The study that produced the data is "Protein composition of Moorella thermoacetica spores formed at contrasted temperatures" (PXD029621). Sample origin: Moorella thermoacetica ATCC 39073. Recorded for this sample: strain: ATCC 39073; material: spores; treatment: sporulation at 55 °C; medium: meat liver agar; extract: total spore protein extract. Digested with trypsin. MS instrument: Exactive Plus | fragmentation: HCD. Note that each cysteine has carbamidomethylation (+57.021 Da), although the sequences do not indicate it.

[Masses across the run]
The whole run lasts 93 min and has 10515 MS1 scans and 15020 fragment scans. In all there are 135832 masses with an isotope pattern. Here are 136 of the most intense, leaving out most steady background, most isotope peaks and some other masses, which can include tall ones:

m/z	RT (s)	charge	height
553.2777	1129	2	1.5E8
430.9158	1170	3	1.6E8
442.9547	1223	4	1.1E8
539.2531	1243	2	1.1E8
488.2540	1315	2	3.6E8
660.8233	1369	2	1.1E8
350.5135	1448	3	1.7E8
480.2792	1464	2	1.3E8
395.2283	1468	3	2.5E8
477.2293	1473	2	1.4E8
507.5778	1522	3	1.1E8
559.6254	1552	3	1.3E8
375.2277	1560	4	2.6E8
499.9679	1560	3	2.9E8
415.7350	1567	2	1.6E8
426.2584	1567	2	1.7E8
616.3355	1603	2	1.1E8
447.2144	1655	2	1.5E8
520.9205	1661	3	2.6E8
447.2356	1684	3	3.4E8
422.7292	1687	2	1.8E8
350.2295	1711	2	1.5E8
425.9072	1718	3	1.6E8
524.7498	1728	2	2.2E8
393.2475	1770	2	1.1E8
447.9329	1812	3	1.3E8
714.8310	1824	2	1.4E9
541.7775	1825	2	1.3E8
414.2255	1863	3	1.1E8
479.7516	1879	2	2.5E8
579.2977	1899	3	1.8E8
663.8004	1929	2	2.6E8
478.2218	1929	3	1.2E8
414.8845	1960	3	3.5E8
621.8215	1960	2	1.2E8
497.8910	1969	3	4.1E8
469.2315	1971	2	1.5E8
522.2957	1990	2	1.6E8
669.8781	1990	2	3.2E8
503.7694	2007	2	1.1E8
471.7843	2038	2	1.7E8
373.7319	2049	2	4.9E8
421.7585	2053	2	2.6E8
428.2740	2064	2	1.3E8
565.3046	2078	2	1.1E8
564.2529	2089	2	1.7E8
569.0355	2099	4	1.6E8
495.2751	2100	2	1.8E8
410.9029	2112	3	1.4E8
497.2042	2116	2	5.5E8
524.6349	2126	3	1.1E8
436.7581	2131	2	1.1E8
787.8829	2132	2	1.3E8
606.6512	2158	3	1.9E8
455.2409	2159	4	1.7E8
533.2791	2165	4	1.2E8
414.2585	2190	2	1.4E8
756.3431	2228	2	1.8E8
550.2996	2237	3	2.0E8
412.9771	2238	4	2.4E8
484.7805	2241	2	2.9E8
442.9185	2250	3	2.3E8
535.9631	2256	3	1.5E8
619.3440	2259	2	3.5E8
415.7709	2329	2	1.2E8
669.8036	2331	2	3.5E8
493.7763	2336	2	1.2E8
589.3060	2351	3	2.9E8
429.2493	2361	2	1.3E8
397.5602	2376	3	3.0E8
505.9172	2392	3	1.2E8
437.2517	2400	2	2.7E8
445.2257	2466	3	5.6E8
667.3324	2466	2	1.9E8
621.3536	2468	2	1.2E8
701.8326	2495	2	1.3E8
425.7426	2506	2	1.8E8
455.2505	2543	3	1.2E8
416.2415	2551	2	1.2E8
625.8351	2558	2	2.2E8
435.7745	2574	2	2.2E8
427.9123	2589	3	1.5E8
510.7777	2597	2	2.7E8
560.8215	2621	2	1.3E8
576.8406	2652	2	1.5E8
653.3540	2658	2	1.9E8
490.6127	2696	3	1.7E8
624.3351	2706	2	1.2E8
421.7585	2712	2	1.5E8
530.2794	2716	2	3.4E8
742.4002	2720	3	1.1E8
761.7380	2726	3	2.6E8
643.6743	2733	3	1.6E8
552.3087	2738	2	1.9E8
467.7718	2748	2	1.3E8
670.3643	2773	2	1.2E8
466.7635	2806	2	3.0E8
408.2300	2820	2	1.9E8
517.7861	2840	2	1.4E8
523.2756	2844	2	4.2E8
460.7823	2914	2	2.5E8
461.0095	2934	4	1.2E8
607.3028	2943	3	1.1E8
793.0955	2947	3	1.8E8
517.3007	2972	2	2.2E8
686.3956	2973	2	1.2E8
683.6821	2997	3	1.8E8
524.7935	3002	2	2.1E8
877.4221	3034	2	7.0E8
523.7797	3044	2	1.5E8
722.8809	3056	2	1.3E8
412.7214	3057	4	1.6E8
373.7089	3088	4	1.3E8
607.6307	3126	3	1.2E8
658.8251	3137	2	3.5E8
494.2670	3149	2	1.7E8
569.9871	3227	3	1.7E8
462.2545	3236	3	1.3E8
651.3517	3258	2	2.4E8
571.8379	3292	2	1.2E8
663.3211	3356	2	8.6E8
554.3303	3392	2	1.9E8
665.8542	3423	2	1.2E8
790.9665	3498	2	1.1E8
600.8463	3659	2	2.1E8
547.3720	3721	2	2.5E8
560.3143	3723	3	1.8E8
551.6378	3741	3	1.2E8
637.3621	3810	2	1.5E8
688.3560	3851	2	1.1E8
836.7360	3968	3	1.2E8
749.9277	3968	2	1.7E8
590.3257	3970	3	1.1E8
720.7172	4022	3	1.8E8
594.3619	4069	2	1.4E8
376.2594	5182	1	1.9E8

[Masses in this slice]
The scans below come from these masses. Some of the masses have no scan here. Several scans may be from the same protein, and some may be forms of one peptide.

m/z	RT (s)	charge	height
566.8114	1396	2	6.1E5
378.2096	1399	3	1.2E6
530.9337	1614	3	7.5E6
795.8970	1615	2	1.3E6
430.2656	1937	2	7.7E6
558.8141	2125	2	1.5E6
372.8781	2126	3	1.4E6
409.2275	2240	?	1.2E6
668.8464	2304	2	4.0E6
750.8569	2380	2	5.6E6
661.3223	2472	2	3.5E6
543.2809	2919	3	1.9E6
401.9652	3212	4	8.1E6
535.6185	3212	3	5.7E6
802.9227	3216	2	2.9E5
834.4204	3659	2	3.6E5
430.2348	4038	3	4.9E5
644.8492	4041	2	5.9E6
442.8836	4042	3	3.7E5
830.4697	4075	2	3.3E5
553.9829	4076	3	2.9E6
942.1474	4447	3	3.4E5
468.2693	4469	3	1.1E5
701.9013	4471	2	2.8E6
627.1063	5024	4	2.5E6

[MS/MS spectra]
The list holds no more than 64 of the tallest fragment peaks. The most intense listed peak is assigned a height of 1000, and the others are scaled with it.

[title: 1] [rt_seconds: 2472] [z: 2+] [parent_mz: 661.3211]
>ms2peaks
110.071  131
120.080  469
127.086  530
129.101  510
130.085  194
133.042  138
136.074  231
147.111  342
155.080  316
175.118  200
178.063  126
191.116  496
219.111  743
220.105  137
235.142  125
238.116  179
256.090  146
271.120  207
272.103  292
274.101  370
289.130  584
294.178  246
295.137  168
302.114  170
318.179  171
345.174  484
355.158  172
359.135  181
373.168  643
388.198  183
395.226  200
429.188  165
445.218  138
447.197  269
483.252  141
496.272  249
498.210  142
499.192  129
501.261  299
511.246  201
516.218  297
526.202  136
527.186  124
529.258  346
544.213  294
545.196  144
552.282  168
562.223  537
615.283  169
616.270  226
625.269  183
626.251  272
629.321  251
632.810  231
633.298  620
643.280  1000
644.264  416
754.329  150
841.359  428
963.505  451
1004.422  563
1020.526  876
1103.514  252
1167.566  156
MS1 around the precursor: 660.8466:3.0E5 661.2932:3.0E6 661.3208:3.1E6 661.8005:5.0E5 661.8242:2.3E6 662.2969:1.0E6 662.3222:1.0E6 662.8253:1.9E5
Peak labels: 147.111 is y1, 294.178 is y2, 395.226 is y3, 496.272 is y4, 963.505 is y8, 1020.526 is y9, 1167.566 is y10, 632.810 is y11^2, 155.080 is b2, 302.114 is b3, 359.135 is b4, 129.101 is y1-H2O, 130.085 is y1-NH3, 238.116 is b3-CH4SO, 295.137 is b4-CH4SO, 127.086 is a2, 629.321 is prec-CH4SO^2, 355.158 is int PEQ, 120.080 is F immonium
Proposed sequence: GPM(ox)GPEQLTTFK
Conf.: 0.90
Protein: Gamma-glutamyl phosphate reductase (proA, Q2RKZ6)

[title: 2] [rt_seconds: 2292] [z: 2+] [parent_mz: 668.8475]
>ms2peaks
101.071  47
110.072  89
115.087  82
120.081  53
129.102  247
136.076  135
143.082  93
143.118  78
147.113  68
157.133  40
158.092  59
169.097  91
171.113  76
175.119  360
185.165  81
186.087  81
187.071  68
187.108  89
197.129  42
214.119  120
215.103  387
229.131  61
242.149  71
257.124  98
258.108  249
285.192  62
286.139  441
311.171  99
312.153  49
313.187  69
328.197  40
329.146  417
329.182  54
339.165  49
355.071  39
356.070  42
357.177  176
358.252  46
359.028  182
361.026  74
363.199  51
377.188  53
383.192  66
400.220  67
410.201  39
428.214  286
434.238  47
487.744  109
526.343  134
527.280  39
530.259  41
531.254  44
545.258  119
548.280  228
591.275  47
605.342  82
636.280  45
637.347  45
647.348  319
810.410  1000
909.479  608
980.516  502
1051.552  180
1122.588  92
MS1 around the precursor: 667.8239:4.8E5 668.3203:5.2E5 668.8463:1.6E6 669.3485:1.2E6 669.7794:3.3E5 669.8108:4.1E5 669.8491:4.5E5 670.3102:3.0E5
Peak labels: 175.119 is y1, 363.199 is y3, 434.238 is y4, 548.280 is y5, 647.348 is y6, 810.410 is y7, 909.479 is y8, 980.516 is y9, 1051.552 is y10, 1122.588 is y11, 215.103 is b2, 286.139 is b3, 357.177 is b4, 428.214 is b5, 527.280 is b6, 158.092 is y1-NH3, 531.254 is y5-NH3, 339.165 is b4-H2O, 410.201 is b5-H2O, 187.108 is a2, 329.182 is a4, 400.220 is a5, 115.087 is int AA-CO, 143.082 is int AA, 143.118 is int AV-CO, 171.113 is int AV, 186.087 is int NA, 187.071 is int DA, 214.119 is int VN, 242.149 is int AAV, 258.108 is int DAA, 313.187 is int AAAV, 329.146 is int DAAA, 136.076 is Y immonium
Proposed sequence: VDAAAVYVNASTR
Conf.: 0.99
Protein: Gamma-glutamyl phosphate reductase (proA, Q2RKZ6)

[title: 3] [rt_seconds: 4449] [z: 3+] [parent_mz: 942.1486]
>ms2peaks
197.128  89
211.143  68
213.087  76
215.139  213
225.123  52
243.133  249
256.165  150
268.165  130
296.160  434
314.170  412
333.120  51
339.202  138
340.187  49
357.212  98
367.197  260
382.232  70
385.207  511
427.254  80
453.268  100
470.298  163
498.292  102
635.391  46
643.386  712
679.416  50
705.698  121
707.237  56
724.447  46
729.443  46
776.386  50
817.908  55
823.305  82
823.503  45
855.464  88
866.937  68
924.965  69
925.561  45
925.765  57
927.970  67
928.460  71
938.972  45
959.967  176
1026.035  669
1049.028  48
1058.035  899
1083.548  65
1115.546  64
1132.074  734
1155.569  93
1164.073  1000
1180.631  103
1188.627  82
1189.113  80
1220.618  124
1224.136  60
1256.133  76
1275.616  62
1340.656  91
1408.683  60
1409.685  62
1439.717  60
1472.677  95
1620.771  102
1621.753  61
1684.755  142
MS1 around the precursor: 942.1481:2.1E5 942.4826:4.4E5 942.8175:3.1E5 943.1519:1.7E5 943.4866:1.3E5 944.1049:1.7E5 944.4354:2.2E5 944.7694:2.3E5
Peak labels: 643.386 is y6, 855.464 is y8, 866.937 is y15^2, 959.967 is y17^2, 1058.035 is y19^2, 1115.546 is y20^2, 1164.073 is y21^2, 1220.618 is y22^2, 1256.133 is y23^2, 243.133 is b2, 314.170 is b3, 385.207 is b4, 498.292 is b5, 927.970 is y17-CH4SO^2, 1026.035 is y19-CH4SO^2, 1049.028 is y19-H2O^2, 1083.548 is y20-CH4SO^2, 1132.074 is y21-CH4SO^2, 1155.569 is y21-NH3^2, 1224.136 is y23-CH4SO^2, 225.123 is b2-H2O, 296.160 is b3-H2O, 367.197 is b4-H2O, 215.139 is a2, 357.212 is a4, 470.298 is a5, 197.128 is int PV, 211.143 is int LP, 213.087 is int PD, 256.165 is int LAA
Proposed sequence: ELAALPDPVGEVTSM(ox)WTRPN(deam)GLQIGR
Conf.: 0.60
Runners-up: ELAALPDPVGEVTSMW(ox)TRPN(deam)GLQIGR - 0.30
The site of the modification is ambiguous.
Protein: Gamma-glutamyl phosphate reductase (proA, Q2RKZ6)

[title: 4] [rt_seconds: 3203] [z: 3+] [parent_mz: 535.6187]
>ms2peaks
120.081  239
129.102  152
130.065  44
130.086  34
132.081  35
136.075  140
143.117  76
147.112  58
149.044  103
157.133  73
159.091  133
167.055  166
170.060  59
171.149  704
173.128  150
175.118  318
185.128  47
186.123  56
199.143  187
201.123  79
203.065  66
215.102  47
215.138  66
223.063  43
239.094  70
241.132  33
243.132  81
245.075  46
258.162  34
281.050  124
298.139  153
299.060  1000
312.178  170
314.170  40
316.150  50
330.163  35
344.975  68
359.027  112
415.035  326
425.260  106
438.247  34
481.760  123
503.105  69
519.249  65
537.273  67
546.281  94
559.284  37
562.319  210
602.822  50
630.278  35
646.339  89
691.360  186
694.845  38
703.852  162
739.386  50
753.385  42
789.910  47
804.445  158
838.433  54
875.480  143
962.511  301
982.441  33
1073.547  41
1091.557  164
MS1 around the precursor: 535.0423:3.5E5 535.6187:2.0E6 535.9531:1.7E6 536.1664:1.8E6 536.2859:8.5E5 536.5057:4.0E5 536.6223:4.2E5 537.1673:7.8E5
Peak labels: 175.118 is y1, 312.178 is y2, 425.260 is y3, 562.319 is y4, 691.360 is y5, 804.445 is y6, 875.480 is y7, 438.247 is y7^2, 962.511 is y8, 481.760 is y8^2, 1091.557 is y9, 546.281 is y9^2, 602.822 is y10^2, 646.339 is y11^2, 703.852 is y12^2, 753.385 is y13^2, 199.143 is b2, 314.170 is b3, 1073.547 is y9-H2O, 537.273 is y9-H2O^2, 694.845 is y12-H2O^2, 171.149 is a2, 157.133 is int AL-CO, 173.128 is int SL-CO, 185.128 is int AL, 201.123 is int SL, 203.065 is int DS, 215.102 is int VD, 215.138 is int LE-CO, 243.132 is int LE, 298.139 is int DSL-H2O, 316.150 is int DSL, 330.163 is int SLE
Proposed sequence: VVDSLESALEHIHR
Conf.: 0.99
Protein: Gamma-glutamyl phosphate reductase (proA, Q2RKZ6)

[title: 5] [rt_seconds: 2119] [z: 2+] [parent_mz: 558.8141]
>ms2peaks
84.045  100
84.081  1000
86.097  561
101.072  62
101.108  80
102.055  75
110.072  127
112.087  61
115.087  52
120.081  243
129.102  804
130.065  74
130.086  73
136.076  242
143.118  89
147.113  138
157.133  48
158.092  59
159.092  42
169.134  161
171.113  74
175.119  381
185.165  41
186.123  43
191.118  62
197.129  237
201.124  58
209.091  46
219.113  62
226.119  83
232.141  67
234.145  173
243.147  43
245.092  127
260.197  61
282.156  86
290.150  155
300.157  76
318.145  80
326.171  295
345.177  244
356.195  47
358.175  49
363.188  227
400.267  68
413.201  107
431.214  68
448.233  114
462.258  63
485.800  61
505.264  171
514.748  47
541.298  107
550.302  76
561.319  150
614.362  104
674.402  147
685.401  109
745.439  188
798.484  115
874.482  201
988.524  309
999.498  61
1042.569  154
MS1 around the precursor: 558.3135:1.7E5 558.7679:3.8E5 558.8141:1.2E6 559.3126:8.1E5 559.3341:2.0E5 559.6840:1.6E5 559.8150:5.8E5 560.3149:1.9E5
Peak labels: 175.119 is y1, 448.233 is y4, 561.319 is y5, 674.402 is y6, 745.439 is y7, 874.482 is y8, 988.524 is y9, 243.147 is b2, 158.092 is y1-NH3, 226.119 is b2-NH3, 101.108 is a1, 550.302 is prec-NH3^2, 84.045 is E-H2O immonium, 84.081 is K-NH3 immonium, 86.097 is L/I immonium, 102.055 is E immonium, 112.087 is R-NH3 immonium
Proposed sequence: KNEALLAMAR
Conf.: 0.99
Protein: Gamma-glutamyl phosphate reductase (proA, Q2RKZ6)

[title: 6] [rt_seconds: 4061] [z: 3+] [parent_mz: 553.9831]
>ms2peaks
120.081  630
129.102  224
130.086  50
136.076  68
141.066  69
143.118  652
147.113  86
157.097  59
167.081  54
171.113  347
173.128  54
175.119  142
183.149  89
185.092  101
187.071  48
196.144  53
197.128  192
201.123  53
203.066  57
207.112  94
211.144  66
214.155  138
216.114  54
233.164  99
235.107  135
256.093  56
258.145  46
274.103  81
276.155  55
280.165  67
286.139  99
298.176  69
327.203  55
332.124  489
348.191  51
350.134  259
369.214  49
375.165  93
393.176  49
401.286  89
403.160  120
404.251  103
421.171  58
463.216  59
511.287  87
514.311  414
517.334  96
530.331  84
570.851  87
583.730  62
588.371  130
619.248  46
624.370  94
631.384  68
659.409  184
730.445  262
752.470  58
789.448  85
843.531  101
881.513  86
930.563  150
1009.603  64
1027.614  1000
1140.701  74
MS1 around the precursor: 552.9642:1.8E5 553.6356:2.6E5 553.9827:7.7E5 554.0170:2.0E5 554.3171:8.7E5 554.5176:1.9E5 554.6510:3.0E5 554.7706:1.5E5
Peak labels: 147.113 is y1, 276.155 is y2, 404.251 is y3, 517.334 is y4, 588.371 is y5, 659.409 is y6, 730.445 is y7, 843.531 is y8, 930.563 is y9, 1027.614 is y10, 514.311 is y10^2, 1140.701 is y11, 570.851 is y11^2, 171.113 is b2, 286.139 is b3, 129.102 is y1-H2O, 130.086 is y1-NH3, 1009.603 is y10-H2O, 143.118 is a2, 258.145 is a3, 157.097 is int PS-CO, 167.081 is int PS-H2O, 173.128 is int SL-CO, 183.149 is int LP-CO, 185.092 is int PS, 187.071 is int AD, 201.123 is int SL, 203.066 is int DS, 207.112 is int SF-CO, 211.144 is int LP, 235.107 is int SF, 256.093 is int ADS-H2O, 274.103 is int ADS, 280.165 is int LPS-H2O, 298.176 is int LPS, 327.203 is int LAAA, 332.124 is int DSF-H2O, 348.191 is int SFL, 350.134 is int DSF, 369.214 is int PSLA, 421.171 is int ADSF, 463.216 is int DSFL, 511.287 is int PSLAAA, 120.081 is F immonium
Proposed sequence: VADSFLPSLAAALKEK
Conf.: 0.99
Protein: Gamma-glutamyl phosphate reductase (proA, Q2RKZ6)

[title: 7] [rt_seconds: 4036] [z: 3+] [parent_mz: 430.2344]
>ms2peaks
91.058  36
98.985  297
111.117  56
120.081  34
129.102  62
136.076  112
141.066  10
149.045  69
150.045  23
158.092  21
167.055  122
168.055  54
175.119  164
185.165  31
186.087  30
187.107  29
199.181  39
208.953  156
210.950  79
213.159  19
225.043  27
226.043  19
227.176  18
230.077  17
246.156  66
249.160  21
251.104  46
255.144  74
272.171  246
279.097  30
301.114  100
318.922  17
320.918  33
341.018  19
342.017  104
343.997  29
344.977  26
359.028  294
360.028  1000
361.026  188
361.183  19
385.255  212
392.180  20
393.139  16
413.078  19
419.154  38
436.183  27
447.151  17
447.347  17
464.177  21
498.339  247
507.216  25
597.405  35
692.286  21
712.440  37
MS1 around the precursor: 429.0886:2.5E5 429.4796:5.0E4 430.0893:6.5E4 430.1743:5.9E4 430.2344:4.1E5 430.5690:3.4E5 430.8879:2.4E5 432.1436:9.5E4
Peak labels: 175.119 is y1, 272.171 is y2, 385.255 is y3, 498.339 is y4, 597.405 is y5, 712.440 is y6, 186.087 is b2, 301.114 is b3, 464.177 is b4, 692.286 is b6, 255.144 is y2-NH3, 447.151 is b4-NH3, 158.092 is a2, 436.183 is a4, 392.180 is int DYL, 393.139 is int NDY, 136.076 is Y immonium
Proposed sequence: ANDYLDVLIPR
Conf.: 0.99
Protein: Gamma-glutamyl phosphate reductase (proA, Q2RKZ6)

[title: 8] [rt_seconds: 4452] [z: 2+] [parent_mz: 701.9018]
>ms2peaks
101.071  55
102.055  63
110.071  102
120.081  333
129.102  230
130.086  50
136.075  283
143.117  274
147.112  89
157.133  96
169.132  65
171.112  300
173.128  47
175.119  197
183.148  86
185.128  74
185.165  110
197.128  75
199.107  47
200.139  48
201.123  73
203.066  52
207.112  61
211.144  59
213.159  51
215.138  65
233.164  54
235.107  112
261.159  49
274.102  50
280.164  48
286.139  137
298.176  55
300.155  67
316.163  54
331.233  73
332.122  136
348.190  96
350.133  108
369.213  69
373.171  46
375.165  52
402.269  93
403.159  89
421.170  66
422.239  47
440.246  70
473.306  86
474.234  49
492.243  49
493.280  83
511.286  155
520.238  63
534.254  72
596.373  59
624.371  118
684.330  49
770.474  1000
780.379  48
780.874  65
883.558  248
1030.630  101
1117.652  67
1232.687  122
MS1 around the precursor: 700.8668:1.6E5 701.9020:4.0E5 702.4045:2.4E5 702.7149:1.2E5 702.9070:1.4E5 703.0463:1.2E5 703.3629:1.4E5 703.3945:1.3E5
Relative to scan 6, this peptide measures about 257.14 Da lighter. Recurring here: scan 6's b2, b3 and y1. Shifted by that mass: that scan's y5 to 331.233 (y3 here), y6 to 402.269 (y4 here), y7 to 473.306 (y5 here), y10 to 770.474 (y8 here), y11 to 883.558 (y9 here).
Peak labels: 147.112 is y1, 331.233 is y3, 402.269 is y4, 473.306 is y5, 770.474 is y8, 883.558 is y9, 1030.630 is y10, 1117.652 is y11, 1232.687 is y12, 171.112 is b2, 286.139 is b3, 373.171 is b4, 520.238 is b5, 129.102 is y1-H2O, 130.086 is y1-NH3, 143.117 is a2, 492.243 is a5, 157.133 is int LA-CO, 173.128 is int SL-CO, 183.148 is int LP-CO, 185.128 is int LA, 201.123 is int SL, 203.066 is int DS, 207.112 is int SF-CO, 211.144 is int LP, 233.164 is int FL-CO, 235.107 is int SF, 261.159 is int FL, 274.102 is int ADS, 280.164 is int LPS-H2O, 298.176 is int LPS, 332.122 is int DSF-H2O, 348.190 is int SFL, 350.133 is int DSF, 369.213 is int PSLA, 421.170 is int ADSF, 440.246 is int PSLAA, 511.286 is int PSLAAA, 120.081 is F immonium
Proposed sequence: VADSFLPSLAAALK
Conf.: 0.99
Protein: Gamma-glutamyl phosphate reductase (proA, Q2RKZ6)

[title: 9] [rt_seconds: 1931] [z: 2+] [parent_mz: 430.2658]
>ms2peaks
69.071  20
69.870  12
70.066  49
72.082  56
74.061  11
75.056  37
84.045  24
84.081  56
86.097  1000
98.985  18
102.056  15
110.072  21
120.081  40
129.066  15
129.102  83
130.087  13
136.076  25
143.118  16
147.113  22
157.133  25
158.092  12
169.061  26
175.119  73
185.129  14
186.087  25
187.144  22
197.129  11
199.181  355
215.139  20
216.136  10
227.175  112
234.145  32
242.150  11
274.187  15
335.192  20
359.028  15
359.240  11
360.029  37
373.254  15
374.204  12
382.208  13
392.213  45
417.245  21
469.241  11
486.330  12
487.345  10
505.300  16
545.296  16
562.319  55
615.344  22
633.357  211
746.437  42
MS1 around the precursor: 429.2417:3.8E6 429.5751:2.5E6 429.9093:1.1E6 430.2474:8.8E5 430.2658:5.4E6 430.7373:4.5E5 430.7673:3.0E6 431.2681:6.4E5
Peak labels: 147.113 is y1, 234.145 is y2, 335.192 is y3, 392.213 is y4, 505.300 is y5, 562.319 is y6, 633.357 is y7, 746.437 is y8, 227.175 is b2, 129.102 is y1-H2O, 130.087 is y1-NH3, 216.136 is y2-H2O, 374.204 is y4-H2O, 545.296 is y6-NH3, 615.344 is y7-H2O, 199.181 is a2, 129.066 is int AG, 157.133 is int LA-CO, 185.129 is int LA, 242.150 is int LAG, 74.061 is T immonium, 84.081 is K-NH3 immonium, 86.097 is L/I immonium
Proposed sequence: ILAGLGTSK
Conf.: 0.99
Protein: Gamma-glutamyl phosphate reductase (proA, Q2RKZ6)

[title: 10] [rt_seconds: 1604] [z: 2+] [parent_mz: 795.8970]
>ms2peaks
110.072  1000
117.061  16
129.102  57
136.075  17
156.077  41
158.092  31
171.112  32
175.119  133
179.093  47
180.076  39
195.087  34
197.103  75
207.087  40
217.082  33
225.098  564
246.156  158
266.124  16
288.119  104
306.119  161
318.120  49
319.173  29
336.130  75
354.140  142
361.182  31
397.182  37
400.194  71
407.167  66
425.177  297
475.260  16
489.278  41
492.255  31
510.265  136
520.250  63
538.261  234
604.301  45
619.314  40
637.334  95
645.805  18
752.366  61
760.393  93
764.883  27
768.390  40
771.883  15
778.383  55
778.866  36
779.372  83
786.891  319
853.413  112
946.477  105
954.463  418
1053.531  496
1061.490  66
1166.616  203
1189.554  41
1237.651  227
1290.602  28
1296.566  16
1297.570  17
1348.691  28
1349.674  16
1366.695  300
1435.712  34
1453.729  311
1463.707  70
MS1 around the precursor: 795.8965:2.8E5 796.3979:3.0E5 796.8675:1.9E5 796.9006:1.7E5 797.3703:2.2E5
Peak labels: 175.119 is y1, 246.156 is y2, 475.260 is y4, 752.366 is y6, 853.413 is y7, 954.463 is y8, 1053.531 is y9, 1166.616 is y10, 1237.651 is y11, 1366.695 is y12, 1453.729 is y13, 225.098 is b2, 354.140 is b3, 425.177 is b4, 538.261 is b5, 637.334 is b6, 158.092 is y1-NH3, 1348.691 is y12-H2O, 1349.674 is y12-NH3, 1435.712 is y13-H2O, 207.087 is b2-H2O, 336.130 is b3-H2O, 407.167 is b4-H2O, 520.250 is b5-H2O, 619.314 is b6-H2O, 197.103 is a2, 397.182 is a4, 510.265 is a5, 786.891 is prec-H2O^2, 217.082 is int SE, 288.119 is int SEA, 110.072 is H immonium, 136.075 is Y immonium
Proposed sequence: HSEAIVTTNYQTAR
Conf.: 0.99
Protein: Gamma-glutamyl phosphate reductase (proA, Q2RKZ6)

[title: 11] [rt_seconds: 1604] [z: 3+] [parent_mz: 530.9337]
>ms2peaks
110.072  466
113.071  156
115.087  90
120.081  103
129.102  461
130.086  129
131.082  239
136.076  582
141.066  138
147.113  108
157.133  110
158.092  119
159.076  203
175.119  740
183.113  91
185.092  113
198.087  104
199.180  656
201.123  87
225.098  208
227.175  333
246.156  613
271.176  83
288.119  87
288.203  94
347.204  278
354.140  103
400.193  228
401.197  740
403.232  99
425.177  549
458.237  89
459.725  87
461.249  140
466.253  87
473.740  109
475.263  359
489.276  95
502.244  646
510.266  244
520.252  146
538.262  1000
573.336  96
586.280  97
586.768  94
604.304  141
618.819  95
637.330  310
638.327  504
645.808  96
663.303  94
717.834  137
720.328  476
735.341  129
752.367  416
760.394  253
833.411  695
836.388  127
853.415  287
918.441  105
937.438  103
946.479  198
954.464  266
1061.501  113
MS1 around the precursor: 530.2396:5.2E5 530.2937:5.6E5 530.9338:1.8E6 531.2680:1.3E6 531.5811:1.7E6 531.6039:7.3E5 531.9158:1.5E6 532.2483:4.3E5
Same neutral mass as scan 10, in a different charge state and at about the same time. Recurring here: scan 10's b5, b6, y1, y2, y4, y6, y7 and y8.
Peak labels: 175.119 is y1, 246.156 is y2, 347.204 is y3, 475.263 is y4, 638.327 is y5, 752.367 is y6, 853.415 is y7, 954.464 is y8, 225.098 is b2, 354.140 is b3, 425.177 is b4, 538.262 is b5, 637.330 is b6, 158.092 is y1-NH3, 458.237 is y4-NH3, 735.341 is y6-NH3, 836.388 is y7-NH3, 937.438 is y8-NH3, 520.252 is b5-H2O, 510.266 is a5, 183.113 is int VT-H2O, 201.123 is int VT, 288.119 is int SEA, 110.072 is H immonium, 136.076 is Y immonium
Proposed sequence: HSEAIVTTNYQTAR
Conf.: 0.99
Protein: Gamma-glutamyl phosphate reductase (proA, Q2RKZ6)
Another precursor seems to contribute: GTGSTQDWGVDKDAR, 3+, precursor 531.58. Ions: 159.076 is b2, 489.276 is y4, 604.304 is y5, 760.394 is y7, 946.479 is y8, 1061.501 is y9

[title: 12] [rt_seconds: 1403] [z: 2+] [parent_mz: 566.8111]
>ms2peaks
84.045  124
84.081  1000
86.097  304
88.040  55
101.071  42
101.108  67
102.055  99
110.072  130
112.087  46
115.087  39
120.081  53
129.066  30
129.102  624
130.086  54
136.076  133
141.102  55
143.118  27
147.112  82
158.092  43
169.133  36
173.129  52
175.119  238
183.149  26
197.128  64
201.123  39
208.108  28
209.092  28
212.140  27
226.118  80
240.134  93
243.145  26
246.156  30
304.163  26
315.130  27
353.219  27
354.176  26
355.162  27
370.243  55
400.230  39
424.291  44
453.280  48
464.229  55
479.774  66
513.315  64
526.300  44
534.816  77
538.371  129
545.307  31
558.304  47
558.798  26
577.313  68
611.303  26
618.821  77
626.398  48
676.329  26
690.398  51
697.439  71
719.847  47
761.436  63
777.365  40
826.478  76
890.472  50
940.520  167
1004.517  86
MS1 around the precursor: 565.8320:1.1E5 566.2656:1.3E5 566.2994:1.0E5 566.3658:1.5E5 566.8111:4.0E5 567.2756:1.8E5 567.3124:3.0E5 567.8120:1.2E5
Relative to scan 5, the neutral mass is about 15.99 Da heavier. Recurring here: that scan's b2 and y1. Shifted by that mass: scan 5's y4 to 464.229, y5 to 577.313, y6 to 690.398, y7 to 761.436, y8 to 890.472.
Peak labels: 175.119 is y1, 246.156 is y2, 464.229 is y4, 577.313 is y5, 690.398 is y6, 761.436 is y7, 890.472 is y8, 1004.517 is y9, 243.145 is b2, 158.092 is y1-NH3, 400.230 is y4-CH4SO, 513.315 is y5-CH4SO, 626.398 is y6-CH4SO, 697.439 is y7-CH4SO, 826.478 is y8-CH4SO, 940.520 is y9-CH4SO, 226.118 is b2-NH3, 354.176 is b3-H2O, 355.162 is b3-NH3, 101.108 is a1, 534.816 is prec-CH4SO^2, 315.130 is int NEA, 84.045 is E-H2O immonium, 84.081 is K-NH3 immonium, 86.097 is L/I immonium, 102.055 is E immonium, 112.087 is R-NH3 immonium
Proposed sequence: KNEALLAM(ox)AR
Conf.: 0.99
Protein: Gamma-glutamyl phosphate reductase (proA, Q2RKZ6)

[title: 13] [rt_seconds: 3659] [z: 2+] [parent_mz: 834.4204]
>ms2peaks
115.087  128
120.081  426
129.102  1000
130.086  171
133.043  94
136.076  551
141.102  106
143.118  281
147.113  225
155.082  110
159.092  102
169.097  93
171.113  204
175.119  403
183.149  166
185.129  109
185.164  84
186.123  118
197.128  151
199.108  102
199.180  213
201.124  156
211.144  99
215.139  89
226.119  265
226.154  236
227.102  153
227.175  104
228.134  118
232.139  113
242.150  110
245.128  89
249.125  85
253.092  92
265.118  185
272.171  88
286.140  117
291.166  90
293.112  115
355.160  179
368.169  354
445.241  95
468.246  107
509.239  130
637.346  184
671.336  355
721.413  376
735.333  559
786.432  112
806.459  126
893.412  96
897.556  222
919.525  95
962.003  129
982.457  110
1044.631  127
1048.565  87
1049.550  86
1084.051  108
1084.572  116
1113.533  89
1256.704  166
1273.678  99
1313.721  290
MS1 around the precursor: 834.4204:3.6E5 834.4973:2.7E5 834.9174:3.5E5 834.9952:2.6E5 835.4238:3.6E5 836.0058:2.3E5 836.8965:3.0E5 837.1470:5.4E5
Peak labels: none made
Proposed sequence: not identified

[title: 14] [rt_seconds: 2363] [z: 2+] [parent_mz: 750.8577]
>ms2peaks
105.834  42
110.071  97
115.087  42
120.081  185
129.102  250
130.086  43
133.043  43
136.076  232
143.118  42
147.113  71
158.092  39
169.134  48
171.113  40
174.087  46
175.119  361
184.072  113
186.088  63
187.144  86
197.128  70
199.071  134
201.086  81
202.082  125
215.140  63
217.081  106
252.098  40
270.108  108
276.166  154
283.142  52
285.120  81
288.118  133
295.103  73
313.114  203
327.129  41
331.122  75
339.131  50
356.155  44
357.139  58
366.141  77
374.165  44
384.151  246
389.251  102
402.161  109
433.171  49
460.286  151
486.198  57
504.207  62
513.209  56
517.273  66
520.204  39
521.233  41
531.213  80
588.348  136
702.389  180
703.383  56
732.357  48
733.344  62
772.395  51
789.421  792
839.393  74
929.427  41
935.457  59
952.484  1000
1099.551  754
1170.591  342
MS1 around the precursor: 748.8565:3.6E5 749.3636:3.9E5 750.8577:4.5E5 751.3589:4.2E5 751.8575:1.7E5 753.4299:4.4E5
Peak labels: 175.119 is y1, 276.166 is y2, 389.251 is y3, 460.286 is y4, 588.348 is y5, 702.389 is y6, 789.421 is y7, 952.484 is y8, 1099.551 is y9, 1170.591 is y10, 202.082 is b3, 331.122 is b4, 402.161 is b5, 158.092 is y1-NH3, 772.395 is y7-NH3, 935.457 is y8-NH3, 184.072 is b3-H2O, 313.114 is b4-H2O, 384.151 is b5-H2O, 174.087 is a3, 374.165 is a5, 187.144 is int LT-CO, 197.128 is int LT-H2O, 199.071 is int SE-H2O, 201.086 is int EA, 215.140 is int LT, 217.081 is int SE, 270.108 is int SEA-H2O, 288.118 is int SEA, 120.081 is F immonium, 136.076 is Y immonium
Proposed sequence: GGSEAFYSNQALTR
Conf.: 0.99
Protein: Gamma-glutamyl phosphate reductase (proA, Q2RKZ6)

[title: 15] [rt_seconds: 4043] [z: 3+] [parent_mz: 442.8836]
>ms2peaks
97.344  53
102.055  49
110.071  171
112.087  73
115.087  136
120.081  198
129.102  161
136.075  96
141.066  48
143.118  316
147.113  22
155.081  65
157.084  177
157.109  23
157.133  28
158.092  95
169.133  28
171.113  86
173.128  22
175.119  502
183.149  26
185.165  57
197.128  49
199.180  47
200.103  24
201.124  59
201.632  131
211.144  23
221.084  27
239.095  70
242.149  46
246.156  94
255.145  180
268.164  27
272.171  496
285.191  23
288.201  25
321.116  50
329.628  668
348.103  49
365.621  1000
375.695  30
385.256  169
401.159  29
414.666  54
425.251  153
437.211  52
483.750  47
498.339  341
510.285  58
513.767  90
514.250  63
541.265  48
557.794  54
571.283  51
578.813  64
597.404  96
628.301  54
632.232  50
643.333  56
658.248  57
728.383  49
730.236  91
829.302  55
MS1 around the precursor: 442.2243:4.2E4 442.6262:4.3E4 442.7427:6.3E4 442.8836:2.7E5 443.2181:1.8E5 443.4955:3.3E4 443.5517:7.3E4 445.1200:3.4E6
Relative to scan 7, the neutral mass is about 37.95 Da heavier. Recurring here: scan 7's y1, y2, y3, y4 and y5. Shifted by that mass: that scan's b6 to 730.236.
Peak labels: 175.119 is y1, 272.171 is y2, 385.256 is y3, 498.339 is y4, 597.404 is y5, 375.695 is y6^2, 513.767 is y8^2, 571.283 is y9^2, 628.301 is y10^2, 730.236 is b6, 829.302 is b7, 157.109 is y1-H2O, 255.145 is y2-NH3, 158.092 is a2, 437.211 is prec-NH3^3, 112.087 is R-NH3 immonium, 136.075 is Y immonium
Proposed sequence: ANDYLDVLIPR and a calcium ion in place of two protons (+37.947 Da), position not fixed by the fragments
Conf.: 0.90
Protein: Gamma-glutamyl phosphate reductase (proA, Q2RKZ6)

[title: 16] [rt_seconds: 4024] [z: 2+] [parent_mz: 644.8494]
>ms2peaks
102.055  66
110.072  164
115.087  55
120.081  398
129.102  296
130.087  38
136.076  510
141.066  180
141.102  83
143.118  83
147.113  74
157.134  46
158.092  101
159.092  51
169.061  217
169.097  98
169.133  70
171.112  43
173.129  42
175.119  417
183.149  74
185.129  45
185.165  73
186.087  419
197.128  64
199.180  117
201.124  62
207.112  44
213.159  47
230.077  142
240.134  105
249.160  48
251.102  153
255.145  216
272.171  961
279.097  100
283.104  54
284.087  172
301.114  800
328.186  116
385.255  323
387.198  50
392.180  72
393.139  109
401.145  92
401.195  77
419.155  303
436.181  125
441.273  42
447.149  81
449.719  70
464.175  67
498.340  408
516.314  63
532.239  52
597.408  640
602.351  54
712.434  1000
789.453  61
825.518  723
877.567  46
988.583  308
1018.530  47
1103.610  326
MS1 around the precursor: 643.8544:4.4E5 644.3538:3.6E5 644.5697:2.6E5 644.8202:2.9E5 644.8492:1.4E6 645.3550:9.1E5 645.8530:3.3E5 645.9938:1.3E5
The same neutral mass as scan 7, at another charge and at about the same time. The peaks in common include scan 7's b3, b4, y1, y2, y3, y4, y5 and y6.
Peak labels: 175.119 is y1, 272.171 is y2, 385.255 is y3, 498.340 is y4, 597.408 is y5, 712.434 is y6, 825.518 is y7, 988.583 is y8, 1103.610 is y9, 186.087 is b2, 301.114 is b3, 464.175 is b4, 255.145 is y2-NH3, 169.061 is b2-NH3, 283.104 is b3-H2O, 284.087 is b3-NH3, 447.149 is b4-NH3, 158.092 is a2, 436.181 is a4, 185.165 is int VL-CO, 213.159 is int VL, 230.077 is int ND, 251.102 is int DY-CO, 279.097 is int DY, 328.186 is int LDV, 392.180 is int DYL, 393.139 is int NDY, 441.273 is int LDVL, 136.076 is Y immonium
Proposed sequence: ANDYLDVLIPR
Conf.: 0.99
Protein: Gamma-glutamyl phosphate reductase (proA, Q2RKZ6)

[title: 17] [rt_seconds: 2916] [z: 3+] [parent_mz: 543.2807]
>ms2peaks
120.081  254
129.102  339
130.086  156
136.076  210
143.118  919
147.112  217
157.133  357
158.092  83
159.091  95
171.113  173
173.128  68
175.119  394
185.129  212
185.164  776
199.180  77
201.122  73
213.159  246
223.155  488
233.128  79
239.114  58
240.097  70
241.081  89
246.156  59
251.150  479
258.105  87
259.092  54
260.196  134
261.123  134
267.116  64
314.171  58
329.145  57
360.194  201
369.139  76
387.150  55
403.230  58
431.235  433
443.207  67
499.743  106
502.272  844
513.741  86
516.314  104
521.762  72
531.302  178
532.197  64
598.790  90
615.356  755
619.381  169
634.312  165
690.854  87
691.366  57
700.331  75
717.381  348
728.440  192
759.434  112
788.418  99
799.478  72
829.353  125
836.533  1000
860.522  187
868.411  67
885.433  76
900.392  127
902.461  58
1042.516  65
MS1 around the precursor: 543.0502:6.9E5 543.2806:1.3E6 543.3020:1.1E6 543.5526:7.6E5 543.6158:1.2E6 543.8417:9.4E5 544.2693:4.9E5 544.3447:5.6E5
Peak labels: 175.119 is y1, 246.156 is y2, 360.194 is y3, 431.235 is y4, 502.272 is y5, 615.356 is y6, 728.440 is y7, 799.478 is y8, 185.129 is b2, 314.171 is b3, 829.353 is b7, 900.392 is b8, 158.092 is y1-NH3, 157.133 is a2, 329.145 is int QEA, 369.139 is int EEQ-H2O, 387.150 is int EEQ
Proposed sequence: ALEEEQEAILAANAR
Conf.: 0.99
Protein: Gamma-glutamyl phosphate reductase (proA, Q2RKZ6)

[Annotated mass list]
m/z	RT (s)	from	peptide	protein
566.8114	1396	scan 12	KNEALLAM(ox)AR	proA
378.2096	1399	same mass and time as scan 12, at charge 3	KNEALLAM(ox)AR	proA
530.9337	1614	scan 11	HSEAIVTTNYQTAR	proA
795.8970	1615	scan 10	HSEAIVTTNYQTAR	proA
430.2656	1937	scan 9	ILAGLGTSK	proA
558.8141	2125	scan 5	KNEALLAMAR	proA
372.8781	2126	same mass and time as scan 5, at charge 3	KNEALLAMAR	proA
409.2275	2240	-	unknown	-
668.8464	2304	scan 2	VDAAAVYVNASTR	proA
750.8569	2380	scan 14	GGSEAFYSNQALTR	proA
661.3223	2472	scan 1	GPM(ox)GPEQLTTFK	proA
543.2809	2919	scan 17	ALEEEQEAILAANAR	proA
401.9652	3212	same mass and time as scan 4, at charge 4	VVDSLESALEHIHR	proA
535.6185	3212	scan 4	VVDSLESALEHIHR	proA
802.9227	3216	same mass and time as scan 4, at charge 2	VVDSLESALEHIHR	proA
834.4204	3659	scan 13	unknown	-
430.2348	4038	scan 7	ANDYLDVLIPR	proA
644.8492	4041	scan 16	ANDYLDVLIPR	proA
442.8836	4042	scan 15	ANDYLDVLIPR with a calcium ion in place of two protons (+37.947 Da); the site is not settled	proA
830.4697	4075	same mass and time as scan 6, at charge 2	VADSFLPSLAAALKEK	proA
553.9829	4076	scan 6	VADSFLPSLAAALKEK	proA
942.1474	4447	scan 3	ELAALPDPVGEVTSM(ox)WTRPN(deam)GLQIGR (site uncertain)	proA
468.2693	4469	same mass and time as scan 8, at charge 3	VADSFLPSLAAALK	proA
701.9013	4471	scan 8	VADSFLPSLAAALK	proA
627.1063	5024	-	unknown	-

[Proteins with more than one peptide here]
- Scans 1, 2, 3, 4, 5, 6, 7, 8, 9, 10, 11, 12, 14, 15, 16 and 17: 12 peptides of Gamma-glutamyl phosphate reductase (proA, Q2RKZ6). These scans cover residues 20-53, 87-112, 149-162, 195-205, 270-285, 323-336, 341-354, 360-372 and 396-407 of its 418 residues.